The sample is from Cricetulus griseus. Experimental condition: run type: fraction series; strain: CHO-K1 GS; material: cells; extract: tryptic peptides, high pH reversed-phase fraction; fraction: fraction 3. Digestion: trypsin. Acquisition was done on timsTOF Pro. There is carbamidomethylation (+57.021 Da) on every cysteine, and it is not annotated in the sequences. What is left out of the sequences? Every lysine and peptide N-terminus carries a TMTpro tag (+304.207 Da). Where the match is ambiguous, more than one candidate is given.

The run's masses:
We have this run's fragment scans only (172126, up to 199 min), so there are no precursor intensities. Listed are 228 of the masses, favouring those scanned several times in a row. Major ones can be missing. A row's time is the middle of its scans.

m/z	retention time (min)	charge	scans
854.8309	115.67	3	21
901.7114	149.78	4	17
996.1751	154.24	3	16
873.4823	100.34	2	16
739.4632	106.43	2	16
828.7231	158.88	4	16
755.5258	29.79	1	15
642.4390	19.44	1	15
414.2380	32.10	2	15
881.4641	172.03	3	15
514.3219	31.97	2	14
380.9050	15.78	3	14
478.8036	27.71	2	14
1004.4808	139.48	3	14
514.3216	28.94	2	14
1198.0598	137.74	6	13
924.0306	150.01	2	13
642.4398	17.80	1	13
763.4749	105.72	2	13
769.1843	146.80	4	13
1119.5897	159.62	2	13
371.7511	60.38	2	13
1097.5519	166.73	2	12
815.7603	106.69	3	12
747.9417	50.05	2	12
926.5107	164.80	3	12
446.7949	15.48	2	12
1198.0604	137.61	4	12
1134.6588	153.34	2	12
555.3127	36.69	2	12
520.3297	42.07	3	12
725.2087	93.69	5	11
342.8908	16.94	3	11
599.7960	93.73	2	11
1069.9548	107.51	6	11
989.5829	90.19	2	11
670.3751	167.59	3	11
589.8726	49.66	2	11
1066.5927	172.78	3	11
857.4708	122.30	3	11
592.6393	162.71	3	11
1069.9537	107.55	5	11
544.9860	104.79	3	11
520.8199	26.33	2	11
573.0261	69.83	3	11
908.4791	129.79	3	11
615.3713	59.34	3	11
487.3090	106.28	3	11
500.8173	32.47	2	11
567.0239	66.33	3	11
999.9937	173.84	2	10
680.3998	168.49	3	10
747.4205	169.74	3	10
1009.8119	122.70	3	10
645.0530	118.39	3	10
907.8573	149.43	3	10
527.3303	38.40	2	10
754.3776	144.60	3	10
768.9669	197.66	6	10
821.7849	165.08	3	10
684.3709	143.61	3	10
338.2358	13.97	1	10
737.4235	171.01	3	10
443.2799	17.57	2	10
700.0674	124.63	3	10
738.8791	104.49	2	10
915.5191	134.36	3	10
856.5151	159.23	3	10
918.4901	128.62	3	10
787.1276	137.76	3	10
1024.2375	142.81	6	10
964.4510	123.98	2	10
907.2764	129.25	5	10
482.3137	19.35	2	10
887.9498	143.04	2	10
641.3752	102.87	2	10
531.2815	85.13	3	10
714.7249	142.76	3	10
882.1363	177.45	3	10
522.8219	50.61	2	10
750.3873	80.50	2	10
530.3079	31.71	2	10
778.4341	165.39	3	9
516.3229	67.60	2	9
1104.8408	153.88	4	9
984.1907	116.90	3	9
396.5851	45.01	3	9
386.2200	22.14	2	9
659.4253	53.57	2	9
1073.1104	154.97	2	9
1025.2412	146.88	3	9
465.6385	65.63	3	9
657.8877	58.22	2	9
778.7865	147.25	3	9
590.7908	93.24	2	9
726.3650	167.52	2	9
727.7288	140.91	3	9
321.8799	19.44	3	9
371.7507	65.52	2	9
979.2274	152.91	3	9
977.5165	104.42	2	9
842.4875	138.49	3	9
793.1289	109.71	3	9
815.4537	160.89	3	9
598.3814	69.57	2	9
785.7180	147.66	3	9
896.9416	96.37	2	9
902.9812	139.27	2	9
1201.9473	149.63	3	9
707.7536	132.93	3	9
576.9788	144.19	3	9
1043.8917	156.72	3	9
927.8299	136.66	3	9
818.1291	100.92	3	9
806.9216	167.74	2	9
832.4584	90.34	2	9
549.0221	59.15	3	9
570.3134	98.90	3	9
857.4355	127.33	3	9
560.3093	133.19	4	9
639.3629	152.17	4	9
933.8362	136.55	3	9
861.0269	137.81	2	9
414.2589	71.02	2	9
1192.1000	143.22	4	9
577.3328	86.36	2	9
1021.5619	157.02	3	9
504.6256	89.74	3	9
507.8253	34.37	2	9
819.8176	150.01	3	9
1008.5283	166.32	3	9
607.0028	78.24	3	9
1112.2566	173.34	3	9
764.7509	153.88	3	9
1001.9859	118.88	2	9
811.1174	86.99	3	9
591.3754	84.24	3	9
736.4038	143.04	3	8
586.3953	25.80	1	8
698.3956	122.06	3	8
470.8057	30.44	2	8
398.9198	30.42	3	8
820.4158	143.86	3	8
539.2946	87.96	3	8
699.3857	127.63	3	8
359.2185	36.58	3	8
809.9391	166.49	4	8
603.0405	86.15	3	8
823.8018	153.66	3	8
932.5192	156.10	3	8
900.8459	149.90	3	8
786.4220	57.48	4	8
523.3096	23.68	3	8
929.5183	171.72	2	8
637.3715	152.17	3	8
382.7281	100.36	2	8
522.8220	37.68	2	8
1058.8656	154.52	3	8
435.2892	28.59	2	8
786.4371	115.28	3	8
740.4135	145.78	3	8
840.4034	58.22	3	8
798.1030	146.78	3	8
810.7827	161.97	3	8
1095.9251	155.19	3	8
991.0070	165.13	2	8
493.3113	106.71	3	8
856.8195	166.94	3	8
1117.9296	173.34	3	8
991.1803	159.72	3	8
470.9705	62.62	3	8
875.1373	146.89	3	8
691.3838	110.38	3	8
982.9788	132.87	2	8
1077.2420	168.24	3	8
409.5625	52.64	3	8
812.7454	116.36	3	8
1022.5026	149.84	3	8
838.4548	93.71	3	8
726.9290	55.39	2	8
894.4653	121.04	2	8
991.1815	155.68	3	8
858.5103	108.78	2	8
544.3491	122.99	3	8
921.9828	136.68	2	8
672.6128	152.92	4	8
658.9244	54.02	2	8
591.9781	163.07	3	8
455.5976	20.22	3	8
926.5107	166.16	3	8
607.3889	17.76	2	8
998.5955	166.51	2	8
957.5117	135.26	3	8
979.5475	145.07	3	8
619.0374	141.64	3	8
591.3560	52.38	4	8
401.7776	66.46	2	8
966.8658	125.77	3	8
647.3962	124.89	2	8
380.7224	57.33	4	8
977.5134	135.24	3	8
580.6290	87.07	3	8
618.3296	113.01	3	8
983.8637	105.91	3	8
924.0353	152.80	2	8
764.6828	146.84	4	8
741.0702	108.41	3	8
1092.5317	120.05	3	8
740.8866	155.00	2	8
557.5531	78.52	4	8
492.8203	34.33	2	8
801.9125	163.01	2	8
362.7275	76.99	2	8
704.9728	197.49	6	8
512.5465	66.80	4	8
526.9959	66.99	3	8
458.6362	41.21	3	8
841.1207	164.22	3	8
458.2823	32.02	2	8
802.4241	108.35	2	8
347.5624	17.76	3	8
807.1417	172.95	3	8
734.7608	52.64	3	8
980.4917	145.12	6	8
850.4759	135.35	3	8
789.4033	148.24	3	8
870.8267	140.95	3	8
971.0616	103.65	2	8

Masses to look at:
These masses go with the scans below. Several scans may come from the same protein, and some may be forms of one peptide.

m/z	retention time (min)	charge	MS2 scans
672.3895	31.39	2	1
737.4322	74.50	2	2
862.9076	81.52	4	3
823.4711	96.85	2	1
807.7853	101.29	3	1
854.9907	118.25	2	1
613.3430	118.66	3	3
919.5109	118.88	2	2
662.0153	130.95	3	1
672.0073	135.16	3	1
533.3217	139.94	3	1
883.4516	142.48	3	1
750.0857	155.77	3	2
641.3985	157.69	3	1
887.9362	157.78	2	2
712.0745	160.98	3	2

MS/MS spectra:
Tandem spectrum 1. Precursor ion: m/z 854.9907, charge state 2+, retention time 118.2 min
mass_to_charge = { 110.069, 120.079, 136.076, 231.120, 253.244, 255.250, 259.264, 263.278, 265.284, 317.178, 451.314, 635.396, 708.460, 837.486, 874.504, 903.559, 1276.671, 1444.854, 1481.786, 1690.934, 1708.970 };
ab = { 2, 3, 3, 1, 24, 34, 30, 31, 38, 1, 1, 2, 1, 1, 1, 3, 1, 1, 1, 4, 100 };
Fragment matches: {"imm F": 120.079, "imm Y": 136.076, "y(1)": 451.314, "y(4)": 708.460, "y(5)": 837.486, "p": 1708.970}
Assignment: FSGYIESGLK
Reliability: leaning
Next best: none
Protein: Annexin (Anxa7, A0A8C2M2V3), if the peptide is right

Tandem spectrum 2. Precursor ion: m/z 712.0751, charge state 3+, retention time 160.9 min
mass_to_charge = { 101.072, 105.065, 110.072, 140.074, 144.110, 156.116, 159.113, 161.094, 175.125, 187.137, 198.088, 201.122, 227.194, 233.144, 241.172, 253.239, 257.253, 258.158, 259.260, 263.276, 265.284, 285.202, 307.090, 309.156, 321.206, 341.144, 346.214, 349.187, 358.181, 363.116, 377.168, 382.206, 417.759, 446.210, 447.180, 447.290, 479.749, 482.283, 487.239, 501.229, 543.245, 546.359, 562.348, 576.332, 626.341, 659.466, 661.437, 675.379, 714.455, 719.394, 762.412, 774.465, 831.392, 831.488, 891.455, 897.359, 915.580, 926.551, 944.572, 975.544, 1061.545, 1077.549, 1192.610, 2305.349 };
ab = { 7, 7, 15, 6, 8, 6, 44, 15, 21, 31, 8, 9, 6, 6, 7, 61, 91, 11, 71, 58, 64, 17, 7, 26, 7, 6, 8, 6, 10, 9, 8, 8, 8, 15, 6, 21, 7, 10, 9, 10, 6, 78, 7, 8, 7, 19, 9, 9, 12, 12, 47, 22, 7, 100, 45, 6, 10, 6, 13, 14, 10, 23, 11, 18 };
Fragment matches: {"imm Q": 101.072, "b(2)": 447.290, "b(3)": 546.359, "y(6)": 675.379, "y(7)": 762.412, "b(5)": 774.465, "b(6)": 831.488, "y(8)": 891.455, "b(7)-H2O": 926.551, "b(7)": 944.572, "y(10)": 1077.549}
Assignment: AAVLDGILSVESQASTIR
Reliability: confident
Next best: none
Protein: AT hook containing transcription factor 1 (Ahctf1, A0A8C2MCJ9)

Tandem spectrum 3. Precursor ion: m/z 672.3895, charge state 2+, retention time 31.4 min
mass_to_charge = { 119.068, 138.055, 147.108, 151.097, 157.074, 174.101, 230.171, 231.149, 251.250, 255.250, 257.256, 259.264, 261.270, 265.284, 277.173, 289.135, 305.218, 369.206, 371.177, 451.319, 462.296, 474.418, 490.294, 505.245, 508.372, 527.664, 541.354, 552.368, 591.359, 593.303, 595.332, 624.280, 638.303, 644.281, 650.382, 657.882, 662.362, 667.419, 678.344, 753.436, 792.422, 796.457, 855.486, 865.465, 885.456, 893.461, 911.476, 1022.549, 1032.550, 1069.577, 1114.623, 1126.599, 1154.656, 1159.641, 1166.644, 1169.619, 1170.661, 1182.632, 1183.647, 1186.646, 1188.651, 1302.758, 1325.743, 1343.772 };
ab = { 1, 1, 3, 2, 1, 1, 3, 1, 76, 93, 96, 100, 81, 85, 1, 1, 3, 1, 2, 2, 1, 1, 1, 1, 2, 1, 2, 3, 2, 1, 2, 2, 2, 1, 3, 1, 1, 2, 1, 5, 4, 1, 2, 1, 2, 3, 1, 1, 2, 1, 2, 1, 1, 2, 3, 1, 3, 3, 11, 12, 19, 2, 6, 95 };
Fragment matches: {"y(1)": 451.319, "a(2)": 462.296, "b(2)": 490.294, "y(2)": 552.368, "y(4)": 753.436, "b(5)": 792.422, "a(6)": 865.465, "b(6)": 893.461, "p": 1343.772}
Assignment: GQTSNTK
Reliability: fairly confident
Next best: none
Protein: AT hook containing transcription factor 1 (Ahctf1, A0A8C2MCJ9)

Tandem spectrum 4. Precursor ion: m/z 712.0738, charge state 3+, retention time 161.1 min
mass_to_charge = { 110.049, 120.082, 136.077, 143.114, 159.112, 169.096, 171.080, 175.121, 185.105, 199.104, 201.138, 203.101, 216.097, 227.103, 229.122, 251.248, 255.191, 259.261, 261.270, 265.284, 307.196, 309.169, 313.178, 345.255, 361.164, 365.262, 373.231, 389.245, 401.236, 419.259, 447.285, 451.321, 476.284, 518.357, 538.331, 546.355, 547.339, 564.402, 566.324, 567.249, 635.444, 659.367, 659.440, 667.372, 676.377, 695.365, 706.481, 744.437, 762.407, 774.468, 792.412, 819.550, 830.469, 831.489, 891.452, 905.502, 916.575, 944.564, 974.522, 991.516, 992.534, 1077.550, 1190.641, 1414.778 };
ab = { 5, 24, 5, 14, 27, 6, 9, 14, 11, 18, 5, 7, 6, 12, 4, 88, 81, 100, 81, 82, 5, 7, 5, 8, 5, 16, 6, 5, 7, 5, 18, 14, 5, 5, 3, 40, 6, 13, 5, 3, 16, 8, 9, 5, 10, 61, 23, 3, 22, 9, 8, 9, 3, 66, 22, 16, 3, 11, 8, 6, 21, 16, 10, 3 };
Same precursor as scan 2 and at about the same time. The peaks in common include scan 2's b(2), b(3), b(5), b(6), b(7), y(7), y(8) and y(10).
Fragment matches: {"y(1)": 175.121, "y(3)": 389.245, "b(2)": 447.285, "y(4)": 476.284, "a(3)": 518.357, "b(3)": 546.355, "b(4)": 659.440, "y(7)": 762.407, "b(5)": 774.468, "b(6)": 831.489, "y(8)": 891.452, "a(7)": 916.575, "b(7)": 944.564, "y(10)": 1077.550, "y(11)": 1190.641}
Assignment: AAVLDGILSVESQASTIR
Reliability: confident
Next best: none
Protein: AT hook containing transcription factor 1 (Ahctf1, A0A8C2MCJ9)
Likely also present: NFEPLSPEVLAALK [z=3] - y(1) 451.321, y(2) 564.402, b(2) 566.324, y(3) 635.444, b(3) 695.365, y(4) 706.481, b(5) 905.502, b(6) 992.534

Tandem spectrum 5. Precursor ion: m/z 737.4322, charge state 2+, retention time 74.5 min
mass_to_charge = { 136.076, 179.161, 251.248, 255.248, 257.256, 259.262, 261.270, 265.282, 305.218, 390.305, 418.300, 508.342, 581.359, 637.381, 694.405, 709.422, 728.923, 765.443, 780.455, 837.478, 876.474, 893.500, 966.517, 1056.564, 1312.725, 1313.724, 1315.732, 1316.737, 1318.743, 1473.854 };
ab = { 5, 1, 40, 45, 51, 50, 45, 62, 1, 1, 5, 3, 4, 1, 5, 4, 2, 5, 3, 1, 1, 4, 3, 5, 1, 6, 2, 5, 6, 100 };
Fragment matches: {"imm Y": 136.076, "a(1)": 390.305, "b(1)": 418.300, "y(2)": 508.342, "b(2)": 581.359, "y(3)": 637.381, "y(4)": 694.405, "b(3)": 709.422, "p-NH3++": 728.923, "y(5)": 765.443, "b(4)": 780.455, "b(5)": 837.478, "y(6)-NH3": 876.474, "y(6)": 893.500, "b(6)": 966.517, "y(7)": 1056.564, "p": 1473.854}
Assignment: LYQAGEGK
Reliability: fairly confident
Next best: none
Protein: Annexin (Anxa7, A0A8C2M2V3)

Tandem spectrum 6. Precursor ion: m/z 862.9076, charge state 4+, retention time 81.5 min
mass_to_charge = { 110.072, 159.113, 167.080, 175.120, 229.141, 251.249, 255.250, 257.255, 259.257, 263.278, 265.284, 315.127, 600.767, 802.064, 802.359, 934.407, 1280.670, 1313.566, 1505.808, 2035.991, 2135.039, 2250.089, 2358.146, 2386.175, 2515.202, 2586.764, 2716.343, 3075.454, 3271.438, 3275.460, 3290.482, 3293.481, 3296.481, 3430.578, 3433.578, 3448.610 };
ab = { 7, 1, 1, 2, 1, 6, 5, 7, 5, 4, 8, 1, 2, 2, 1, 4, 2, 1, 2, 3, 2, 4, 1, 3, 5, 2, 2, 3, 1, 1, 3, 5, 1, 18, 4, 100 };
Fragment matches: {"imm H": 110.072, "y(1)": 175.120, "y(8)": 934.407, "y(11)": 1313.566, "b(17)": 2250.089, "b(19)": 2515.202, "b(24)": 3075.454, "p": 3448.610}
Assignment: LLVSMCQGNRDENQSVNHQMAQDDAQR
Reliability: tentative
Next best: none
Protein: Annexin (Anxa7, A0A8C2M2V3), if the peptide is right

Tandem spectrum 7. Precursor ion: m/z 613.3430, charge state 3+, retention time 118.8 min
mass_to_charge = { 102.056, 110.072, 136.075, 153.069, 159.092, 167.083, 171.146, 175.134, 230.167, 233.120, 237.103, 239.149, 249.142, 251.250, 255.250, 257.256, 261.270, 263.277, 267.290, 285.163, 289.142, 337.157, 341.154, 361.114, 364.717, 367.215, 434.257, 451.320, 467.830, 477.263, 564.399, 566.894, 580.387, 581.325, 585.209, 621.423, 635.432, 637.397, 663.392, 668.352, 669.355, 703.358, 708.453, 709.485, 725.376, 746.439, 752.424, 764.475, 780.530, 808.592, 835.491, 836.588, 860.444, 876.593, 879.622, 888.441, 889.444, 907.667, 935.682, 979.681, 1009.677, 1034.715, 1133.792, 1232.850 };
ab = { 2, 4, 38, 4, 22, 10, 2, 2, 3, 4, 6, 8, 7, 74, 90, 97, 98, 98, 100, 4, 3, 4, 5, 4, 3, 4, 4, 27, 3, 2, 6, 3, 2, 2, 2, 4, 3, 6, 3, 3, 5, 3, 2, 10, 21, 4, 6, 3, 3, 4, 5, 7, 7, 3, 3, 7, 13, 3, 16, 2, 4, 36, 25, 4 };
Fragment matches: {"imm E": 102.056, "imm Y": 136.075, "b(1)": 434.257, "y(1)": 451.320, "y(2)": 564.399, "b(2)": 581.325, "y(3)": 621.423, "b(3)": 668.352, "y(4)": 708.453, "b(4)": 725.376, "a(5)": 860.444, "b(5)": 888.441}
Assignment: EFSGYIESGLK
Reliability: fairly confident
Next best: none
Protein: Annexin (Anxa7, A0A8C2M2V3)

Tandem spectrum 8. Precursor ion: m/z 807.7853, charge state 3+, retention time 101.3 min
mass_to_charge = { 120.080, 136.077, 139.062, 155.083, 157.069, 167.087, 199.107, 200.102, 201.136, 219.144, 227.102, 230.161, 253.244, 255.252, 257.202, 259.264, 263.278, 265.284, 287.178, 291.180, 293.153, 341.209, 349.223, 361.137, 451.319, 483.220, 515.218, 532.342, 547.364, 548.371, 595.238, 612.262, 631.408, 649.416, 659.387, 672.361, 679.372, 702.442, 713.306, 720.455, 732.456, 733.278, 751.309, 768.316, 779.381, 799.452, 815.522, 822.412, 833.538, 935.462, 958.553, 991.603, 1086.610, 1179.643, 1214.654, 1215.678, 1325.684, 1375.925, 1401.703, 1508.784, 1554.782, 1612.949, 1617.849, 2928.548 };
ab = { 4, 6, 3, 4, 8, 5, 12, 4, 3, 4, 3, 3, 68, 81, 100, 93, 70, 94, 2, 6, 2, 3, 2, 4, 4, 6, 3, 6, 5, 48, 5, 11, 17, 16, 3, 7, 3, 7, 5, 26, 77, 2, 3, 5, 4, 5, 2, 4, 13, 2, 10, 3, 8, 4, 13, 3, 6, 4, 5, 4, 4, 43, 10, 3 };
Fragment matches: {"y(1)": 451.319, "int. PEQQ": 483.220, "b(2)": 532.342, "y(2)": 548.371, "int. PEQQE": 612.262, "b(3)": 631.408, "y(3)": 649.416, "y(4)-H2O": 702.442, "y(4)": 720.455, "b(4)": 732.456, "y(5)-H2O": 815.522, "y(5)": 833.538, "b(6)": 958.553, "y(7)": 991.603, "b(7)": 1086.610}
Assignment: LNVTPEQQESSAIATPK
Reliability: confident
Next best: none
Protein: AT hook containing transcription factor 1 (Ahctf1, A0A8C2MCJ9)

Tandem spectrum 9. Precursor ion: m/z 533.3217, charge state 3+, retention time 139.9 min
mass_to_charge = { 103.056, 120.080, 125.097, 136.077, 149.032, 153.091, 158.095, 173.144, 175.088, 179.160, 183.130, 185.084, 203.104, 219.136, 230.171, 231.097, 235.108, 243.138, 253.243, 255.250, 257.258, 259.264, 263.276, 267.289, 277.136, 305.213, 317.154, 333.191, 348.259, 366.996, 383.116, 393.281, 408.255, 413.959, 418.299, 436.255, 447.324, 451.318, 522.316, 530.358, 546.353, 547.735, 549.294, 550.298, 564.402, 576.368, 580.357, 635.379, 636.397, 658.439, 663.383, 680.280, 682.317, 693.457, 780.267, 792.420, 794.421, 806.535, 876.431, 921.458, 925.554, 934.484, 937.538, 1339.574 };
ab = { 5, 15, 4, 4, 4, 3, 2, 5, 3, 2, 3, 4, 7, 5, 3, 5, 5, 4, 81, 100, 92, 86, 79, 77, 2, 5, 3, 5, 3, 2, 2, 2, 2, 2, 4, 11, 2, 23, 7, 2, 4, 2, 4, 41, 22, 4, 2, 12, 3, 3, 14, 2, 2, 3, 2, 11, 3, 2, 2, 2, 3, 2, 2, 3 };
Fragment matches: {"cleaved tag": 305.213, "a(1)": 408.255, "b(1)": 436.255, "y(1)": 451.318, "b(2)": 550.298, "y(2)": 564.402, "a(3)": 635.379, "b(3)": 663.383, "b(4)": 792.420, "y(4)": 806.535, "b(5)": 921.458}
Assignment: MNIEELLK
Reliability: fairly confident
Next best: none
Protein: AT hook containing transcription factor 1 (Ahctf1, A0A8C2MCJ9)

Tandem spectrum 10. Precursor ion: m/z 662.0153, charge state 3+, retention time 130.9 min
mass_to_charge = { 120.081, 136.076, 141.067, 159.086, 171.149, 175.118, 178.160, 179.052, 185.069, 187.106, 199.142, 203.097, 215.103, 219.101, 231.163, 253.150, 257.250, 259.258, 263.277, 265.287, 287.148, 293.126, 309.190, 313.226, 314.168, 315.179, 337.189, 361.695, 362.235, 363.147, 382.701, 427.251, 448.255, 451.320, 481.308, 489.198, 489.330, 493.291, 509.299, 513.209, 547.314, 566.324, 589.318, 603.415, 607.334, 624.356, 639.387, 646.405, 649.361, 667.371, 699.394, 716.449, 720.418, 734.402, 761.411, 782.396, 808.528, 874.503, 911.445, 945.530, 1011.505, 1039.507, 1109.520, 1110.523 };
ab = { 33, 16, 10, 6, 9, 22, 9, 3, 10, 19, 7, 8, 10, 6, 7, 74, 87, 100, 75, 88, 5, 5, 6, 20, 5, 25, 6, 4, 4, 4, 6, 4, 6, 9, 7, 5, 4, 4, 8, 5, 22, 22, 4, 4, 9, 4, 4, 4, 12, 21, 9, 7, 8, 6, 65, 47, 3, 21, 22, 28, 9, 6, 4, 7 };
Fragment matches: {"imm F": 120.081, "y(1)": 175.118, "int. VDV": 314.168, "b(1)": 362.235, "int. IVDV": 427.251, "y(4)": 448.255, "a(2)": 481.308, "b(2)": 509.299, "y(5)": 547.314, "b(3)": 566.324, "b(4)-H2O": 649.361, "b(4)": 667.371, "y(7)": 761.411, "b(5)": 782.396, "y(8)": 874.503, "b(6)": 911.445, "y(9)": 945.530, "a(7)": 1011.505, "b(7)": 1039.507, "b(8)": 1110.523}
Assignment: GFGTDEQAIVDVVSSR
Reliability: confident
Next best: none
Protein: Annexin (Anxa7, A0A8C2M2V3)

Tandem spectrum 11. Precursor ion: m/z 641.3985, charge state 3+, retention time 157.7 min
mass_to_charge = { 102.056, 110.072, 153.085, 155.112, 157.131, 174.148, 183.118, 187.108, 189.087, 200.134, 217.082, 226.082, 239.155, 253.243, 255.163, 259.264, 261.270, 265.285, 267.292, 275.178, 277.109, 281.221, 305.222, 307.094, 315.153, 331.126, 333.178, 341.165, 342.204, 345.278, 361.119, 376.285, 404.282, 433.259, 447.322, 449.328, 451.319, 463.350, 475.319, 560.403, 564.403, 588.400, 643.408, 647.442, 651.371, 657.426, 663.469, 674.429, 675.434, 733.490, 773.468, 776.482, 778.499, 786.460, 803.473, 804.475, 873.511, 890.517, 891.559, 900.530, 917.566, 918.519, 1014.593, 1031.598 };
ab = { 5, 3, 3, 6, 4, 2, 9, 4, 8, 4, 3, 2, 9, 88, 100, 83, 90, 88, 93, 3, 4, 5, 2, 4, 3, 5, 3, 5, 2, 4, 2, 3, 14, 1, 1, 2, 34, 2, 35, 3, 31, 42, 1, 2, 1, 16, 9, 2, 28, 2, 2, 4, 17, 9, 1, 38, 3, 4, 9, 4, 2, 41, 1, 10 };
Fragment matches: {"imm E": 102.056, "int. SEN": 331.126, "int. LLD": 342.204, "a(1)": 376.285, "b(1)": 404.282, "a(2)": 447.322, "y(1)": 451.319, "b(2)": 475.319, "a(3)": 560.403, "y(2)": 564.403, "b(3)": 588.400, "a(4)": 647.442, "b(4)-H2O": 657.426, "y(3)": 663.469, "b(4)": 675.434, "a(5)": 776.482, "y(4)": 778.499, "b(5)-H2O": 786.460, "b(5)": 804.475, "b(6)": 918.519, "b(7)": 1031.598}
Assignment: VAISENLLDVIK
Reliability: confident
Next best: none
Protein: AT hook containing transcription factor 1 (Ahctf1, A0A8C2MCJ9)

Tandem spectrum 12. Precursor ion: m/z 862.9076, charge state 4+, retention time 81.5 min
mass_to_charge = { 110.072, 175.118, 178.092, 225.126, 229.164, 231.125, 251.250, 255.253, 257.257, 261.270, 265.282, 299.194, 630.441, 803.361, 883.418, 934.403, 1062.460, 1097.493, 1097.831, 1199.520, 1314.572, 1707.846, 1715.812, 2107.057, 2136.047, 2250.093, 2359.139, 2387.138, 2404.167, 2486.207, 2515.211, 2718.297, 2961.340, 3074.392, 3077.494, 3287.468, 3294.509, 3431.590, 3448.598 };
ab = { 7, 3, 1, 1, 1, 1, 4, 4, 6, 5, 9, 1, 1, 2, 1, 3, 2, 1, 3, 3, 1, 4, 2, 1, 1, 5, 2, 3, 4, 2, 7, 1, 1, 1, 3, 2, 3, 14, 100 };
Fragment matches: {"imm H": 110.072, "y(1)": 175.118, "b(3)": 630.441, "y(7)": 803.361, "y(8)": 934.403, "y(9)": 1062.460, "y(10)": 1199.520, "b(12)": 1707.846, "b(16)": 2136.047, "b(17)": 2250.093, "a(18)": 2359.139, "b(18)": 2387.138, "b(19)": 2515.211, "p": 3448.598}
Assignment: LLVSMCQGNRDENQSVNHQMAQDDAQR
Reliability: fairly confident
Next best: none
Protein: Annexin (Anxa7, A0A8C2M2V3)

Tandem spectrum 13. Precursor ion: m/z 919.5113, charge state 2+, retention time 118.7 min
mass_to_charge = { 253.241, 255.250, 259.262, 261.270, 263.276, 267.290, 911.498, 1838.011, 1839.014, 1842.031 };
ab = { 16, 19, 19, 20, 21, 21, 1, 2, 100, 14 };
Fragment matches: {"p": 1838.011}
Assignment: EFSGYIESGLK
Reliability: tentative
Next best: none
Protein: Annexin (Anxa7, A0A8C2M2V3), if the peptide is right

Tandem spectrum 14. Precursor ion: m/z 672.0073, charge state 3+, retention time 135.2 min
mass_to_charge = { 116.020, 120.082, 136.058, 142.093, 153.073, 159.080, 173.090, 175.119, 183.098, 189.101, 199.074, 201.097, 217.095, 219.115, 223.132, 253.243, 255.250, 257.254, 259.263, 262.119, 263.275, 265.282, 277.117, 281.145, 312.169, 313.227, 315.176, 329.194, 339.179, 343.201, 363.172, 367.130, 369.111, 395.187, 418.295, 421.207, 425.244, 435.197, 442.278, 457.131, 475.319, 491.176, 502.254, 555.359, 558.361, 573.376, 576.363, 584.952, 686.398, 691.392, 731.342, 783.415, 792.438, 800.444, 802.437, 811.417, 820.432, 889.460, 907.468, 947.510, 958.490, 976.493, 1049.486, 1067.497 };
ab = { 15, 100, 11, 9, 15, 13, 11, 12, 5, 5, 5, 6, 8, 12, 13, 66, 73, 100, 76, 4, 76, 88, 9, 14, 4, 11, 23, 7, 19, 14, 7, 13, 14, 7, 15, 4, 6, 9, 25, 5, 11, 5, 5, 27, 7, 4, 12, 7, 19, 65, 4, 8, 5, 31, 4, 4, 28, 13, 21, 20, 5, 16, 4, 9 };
Fragment matches: {"imm F": 120.082, "y(1)": 175.119, "y(3)-NH3": 312.169, "y(3)": 329.194, "b(1)": 418.295, "y(4)-NH3": 425.244, "y(4)": 442.278, "b(2)": 475.319, "y(5)": 555.359, "b(3)-H2O": 558.361, "b(3)": 576.363, "y(6)": 686.398, "b(4)": 691.392, "y(7)-NH3": 783.415, "a(5)": 792.438, "y(7)": 800.444, "b(5)": 820.432, "b(6)-H2O": 889.460, "b(6)": 907.468, "y(8)": 947.510, "b(7)-H2O": 1049.486, "b(7)": 1067.497}
Assignment: LGTDESCFNMILAT(-h2o)R
Reliability: fairly confident
Next best: none
Protein: Annexin (Anxa7, A0A8C2M2V3)

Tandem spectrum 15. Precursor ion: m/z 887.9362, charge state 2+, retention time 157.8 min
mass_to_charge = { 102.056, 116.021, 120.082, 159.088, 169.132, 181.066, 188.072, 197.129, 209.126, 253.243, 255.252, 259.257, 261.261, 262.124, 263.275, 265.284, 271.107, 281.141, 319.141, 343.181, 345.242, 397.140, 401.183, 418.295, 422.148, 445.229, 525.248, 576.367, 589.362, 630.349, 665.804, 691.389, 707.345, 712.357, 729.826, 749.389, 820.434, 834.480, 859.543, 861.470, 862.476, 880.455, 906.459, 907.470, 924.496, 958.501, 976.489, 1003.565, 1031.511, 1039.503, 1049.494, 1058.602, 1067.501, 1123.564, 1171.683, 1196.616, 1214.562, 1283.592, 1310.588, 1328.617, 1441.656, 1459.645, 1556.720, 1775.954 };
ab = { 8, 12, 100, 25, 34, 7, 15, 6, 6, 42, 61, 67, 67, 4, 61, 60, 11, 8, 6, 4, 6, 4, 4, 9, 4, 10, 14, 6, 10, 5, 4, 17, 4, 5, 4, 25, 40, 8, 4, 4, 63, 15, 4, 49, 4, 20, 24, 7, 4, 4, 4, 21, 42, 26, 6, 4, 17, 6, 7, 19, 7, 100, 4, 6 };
Relative to scan 14, the neutral mass is about 239.14 Da lighter. The peaks in common include that scan's b(1), b(3), b(4), b(5), b(6) and b(7).
Fragment matches: {"imm E": 102.056, "imm F": 120.082, "b(1)": 418.295, "int. CFN": 422.148, "b(3)": 576.367, "b(4)": 691.389, "b(5)": 820.434, "b(6)": 907.470, "a(7)": 1039.503, "b(7)-H2O": 1049.494, "b(7)": 1067.501, "b(8)": 1214.562, "b(9)-H2O": 1310.588, "b(9)": 1328.617, "b(10)-H2O": 1441.656, "b(10)": 1459.645}
Assignment: LGTDESCFNMILA
Reliability: confident
Next best: none
Protein: Annexin (Anxa7, A0A8C2M2V3)

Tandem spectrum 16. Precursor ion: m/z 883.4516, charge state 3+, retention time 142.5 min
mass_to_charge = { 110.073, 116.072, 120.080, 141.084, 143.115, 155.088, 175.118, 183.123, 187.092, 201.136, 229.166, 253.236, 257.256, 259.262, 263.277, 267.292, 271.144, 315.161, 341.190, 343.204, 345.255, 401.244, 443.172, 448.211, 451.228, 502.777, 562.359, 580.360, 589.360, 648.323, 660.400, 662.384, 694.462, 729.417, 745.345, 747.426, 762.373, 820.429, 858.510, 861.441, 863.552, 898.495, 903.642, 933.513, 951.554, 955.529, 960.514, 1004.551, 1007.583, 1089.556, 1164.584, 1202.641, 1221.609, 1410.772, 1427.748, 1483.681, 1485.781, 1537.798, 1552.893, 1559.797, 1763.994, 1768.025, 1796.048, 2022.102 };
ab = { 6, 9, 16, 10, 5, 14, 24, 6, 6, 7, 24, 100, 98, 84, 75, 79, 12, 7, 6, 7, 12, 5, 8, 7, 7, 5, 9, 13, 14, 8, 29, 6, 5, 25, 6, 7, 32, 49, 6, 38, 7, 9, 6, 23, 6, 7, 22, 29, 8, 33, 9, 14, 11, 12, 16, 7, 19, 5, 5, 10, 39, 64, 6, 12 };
Fragment matches: {"y(1)": 175.118, "int. CGPQ": 443.172, "y(4)": 448.211, "b(3)": 589.360, "y(6)": 648.323, "b(4)": 660.400, "y(7)-NH3": 745.345, "y(7)": 762.373, "b(5)": 820.429, "y(8)": 861.441, "b(6)": 933.513, "y(9)": 960.514, "b(7)": 1004.551, "y(10)": 1089.556, "b(8)": 1164.584, "y(11)": 1202.641, "b(9)": 1221.609, "y(13)": 1427.748, "b(12)": 1559.797}
Assignment: NGLACLACGPQLEVVNSLSGER
Reliability: confident
Next best: none
Protein: AT hook containing transcription factor 1 (Ahctf1, A0A8C2MCJ9)

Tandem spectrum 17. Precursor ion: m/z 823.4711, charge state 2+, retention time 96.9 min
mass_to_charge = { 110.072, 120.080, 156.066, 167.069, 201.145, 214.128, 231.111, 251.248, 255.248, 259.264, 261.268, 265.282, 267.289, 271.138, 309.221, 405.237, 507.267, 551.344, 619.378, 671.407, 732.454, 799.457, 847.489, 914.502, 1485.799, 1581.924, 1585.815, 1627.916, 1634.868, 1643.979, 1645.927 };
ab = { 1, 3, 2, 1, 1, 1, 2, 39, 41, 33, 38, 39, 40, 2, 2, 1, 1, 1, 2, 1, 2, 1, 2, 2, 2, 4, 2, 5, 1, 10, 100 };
Fragment matches: {"b(3)": 619.378, "y(3)": 671.407, "b(4)": 732.454, "y(4)": 799.457, "b(5)": 847.489, "y(5)": 914.502}
Assignment: NSILDQYGK
Reliability: fairly confident
Next best: none
Protein: AT hook containing transcription factor 1 (Ahctf1, A0A8C2MCJ9)

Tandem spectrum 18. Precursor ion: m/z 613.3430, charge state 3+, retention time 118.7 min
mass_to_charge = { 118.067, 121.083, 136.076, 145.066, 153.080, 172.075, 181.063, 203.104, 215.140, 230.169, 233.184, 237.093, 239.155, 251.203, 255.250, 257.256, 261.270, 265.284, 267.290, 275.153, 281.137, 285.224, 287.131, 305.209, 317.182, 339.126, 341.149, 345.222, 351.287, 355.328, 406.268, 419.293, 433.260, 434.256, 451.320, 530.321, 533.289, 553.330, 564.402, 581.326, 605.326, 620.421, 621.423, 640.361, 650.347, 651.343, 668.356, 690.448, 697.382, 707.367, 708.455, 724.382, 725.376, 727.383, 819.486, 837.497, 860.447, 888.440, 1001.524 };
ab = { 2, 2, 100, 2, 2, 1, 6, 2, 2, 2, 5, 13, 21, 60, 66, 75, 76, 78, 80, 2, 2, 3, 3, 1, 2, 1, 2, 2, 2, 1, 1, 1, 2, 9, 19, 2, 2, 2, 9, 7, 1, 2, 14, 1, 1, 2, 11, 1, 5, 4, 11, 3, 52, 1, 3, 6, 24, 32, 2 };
The same precursor as scan 7 and at about the same time. The peaks in common include that scan's b(2), b(3), b(4), b(5), y(1), y(2), y(3) and y(4).
Fragment matches: {"imm Y": 136.076, "b(1)": 434.256, "y(1)": 451.320, "a(2)": 553.330, "y(2)": 564.402, "b(2)": 581.326, "y(3)": 621.423, "a(3)": 640.361, "b(3)-H2O": 650.347, "b(3)": 668.356, "y(4)-H2O": 690.448, "a(4)": 697.382, "b(4)-H2O": 707.367, "y(4)": 708.455, "b(4)": 725.376, "y(5)-H2O": 819.486, "y(5)": 837.497, "a(5)": 860.447, "b(5)": 888.440, "b(6)": 1001.524}
Assignment: EFSGYIESGLK
Reliability: confident
Next best: none
Protein: Annexin (Anxa7, A0A8C2M2V3)

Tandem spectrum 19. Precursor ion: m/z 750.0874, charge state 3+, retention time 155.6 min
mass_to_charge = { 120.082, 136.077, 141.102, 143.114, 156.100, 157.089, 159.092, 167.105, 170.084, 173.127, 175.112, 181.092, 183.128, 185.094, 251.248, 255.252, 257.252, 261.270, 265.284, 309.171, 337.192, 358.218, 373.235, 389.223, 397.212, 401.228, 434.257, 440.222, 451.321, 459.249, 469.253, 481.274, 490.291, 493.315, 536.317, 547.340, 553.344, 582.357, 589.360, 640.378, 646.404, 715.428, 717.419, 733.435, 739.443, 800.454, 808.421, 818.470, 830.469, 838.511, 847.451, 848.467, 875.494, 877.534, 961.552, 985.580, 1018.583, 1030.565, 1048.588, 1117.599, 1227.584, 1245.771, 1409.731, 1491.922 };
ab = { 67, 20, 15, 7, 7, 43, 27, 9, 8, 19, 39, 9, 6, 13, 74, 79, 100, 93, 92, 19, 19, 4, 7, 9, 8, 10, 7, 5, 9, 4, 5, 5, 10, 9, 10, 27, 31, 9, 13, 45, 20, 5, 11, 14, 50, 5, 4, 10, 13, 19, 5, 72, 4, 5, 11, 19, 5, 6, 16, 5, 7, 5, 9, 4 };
Fragment matches: {"imm F": 120.082, "b(1)": 434.257, "y(5)-NH3": 536.317, "b(2)": 547.340, "y(5)": 553.344, "y(6)": 640.378, "b(3)": 646.404, "b(4)-H2O": 715.428, "b(4)": 733.435, "y(7)": 739.443, "y(8)": 838.511, "b(5)": 848.467, "b(6)": 961.552, "y(9)": 985.580, "b(7)-H2O": 1030.565, "b(7)": 1048.588, "b(8)-H2O": 1117.599}
Assignment: ELVSDLSSQFVVSPPALR
Reliability: confident
Next best: none
Protein: AT hook containing transcription factor 1 (Ahctf1, A0A8C2MCJ9)

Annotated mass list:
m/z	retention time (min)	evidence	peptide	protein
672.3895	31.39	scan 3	GQTSNTK	Ahctf1
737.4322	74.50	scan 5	LYQAGEGK	Anxa7
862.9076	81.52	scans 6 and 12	LLVSMCQGNRDENQSVNHQMAQDDAQR	Anxa7
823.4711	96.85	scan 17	NSILDQYGK	Ahctf1
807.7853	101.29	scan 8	LNVTPEQQESSAIATPK	Ahctf1
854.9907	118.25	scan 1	FSGYIESGLK (uncertain)	Anxa7, if the peptide is right
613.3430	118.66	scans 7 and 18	EFSGYIESGLK	Anxa7
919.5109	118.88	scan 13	EFSGYIESGLK (uncertain)	Anxa7, if the peptide is right
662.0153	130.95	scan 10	GFGTDEQAIVDVVSSR	Anxa7
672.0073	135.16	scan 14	LGTDESCFNMILAT(-h2o)R	Anxa7
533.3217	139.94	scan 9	MNIEELLK	Ahctf1
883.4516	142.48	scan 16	NGLACLACGPQLEVVNSLSGER	Ahctf1
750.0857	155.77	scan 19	ELVSDLSSQFVVSPPALR	Ahctf1
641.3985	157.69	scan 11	VAISENLLDVIK	Ahctf1
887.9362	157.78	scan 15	LGTDESCFNMILA	Anxa7
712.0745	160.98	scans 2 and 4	AAVLDGILSVESQASTIR	Ahctf1

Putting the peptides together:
- Scans 2, 3, 4, 8, 9, 11, 16, 17 and 19: 8 peptides of AT hook containing transcription factor 1 (Ahctf1, A0A8C2MCJ9). These scans cover residues 43-64, 344-350, 903-910, 994-1002, 1432-1449, 1663-1674, 1746-1762 and 2118-2135 of its 2241 residues.
- Scans 5, 7, 10, 12, 14, 15 and 18: 6 peptides of Annexin (Anxa7, A0A8C2M2V3). These scans cover residues 175-190, 297-346 and 373-383 of its 463 residues. Scans 1, 6 and 13 may belong here too.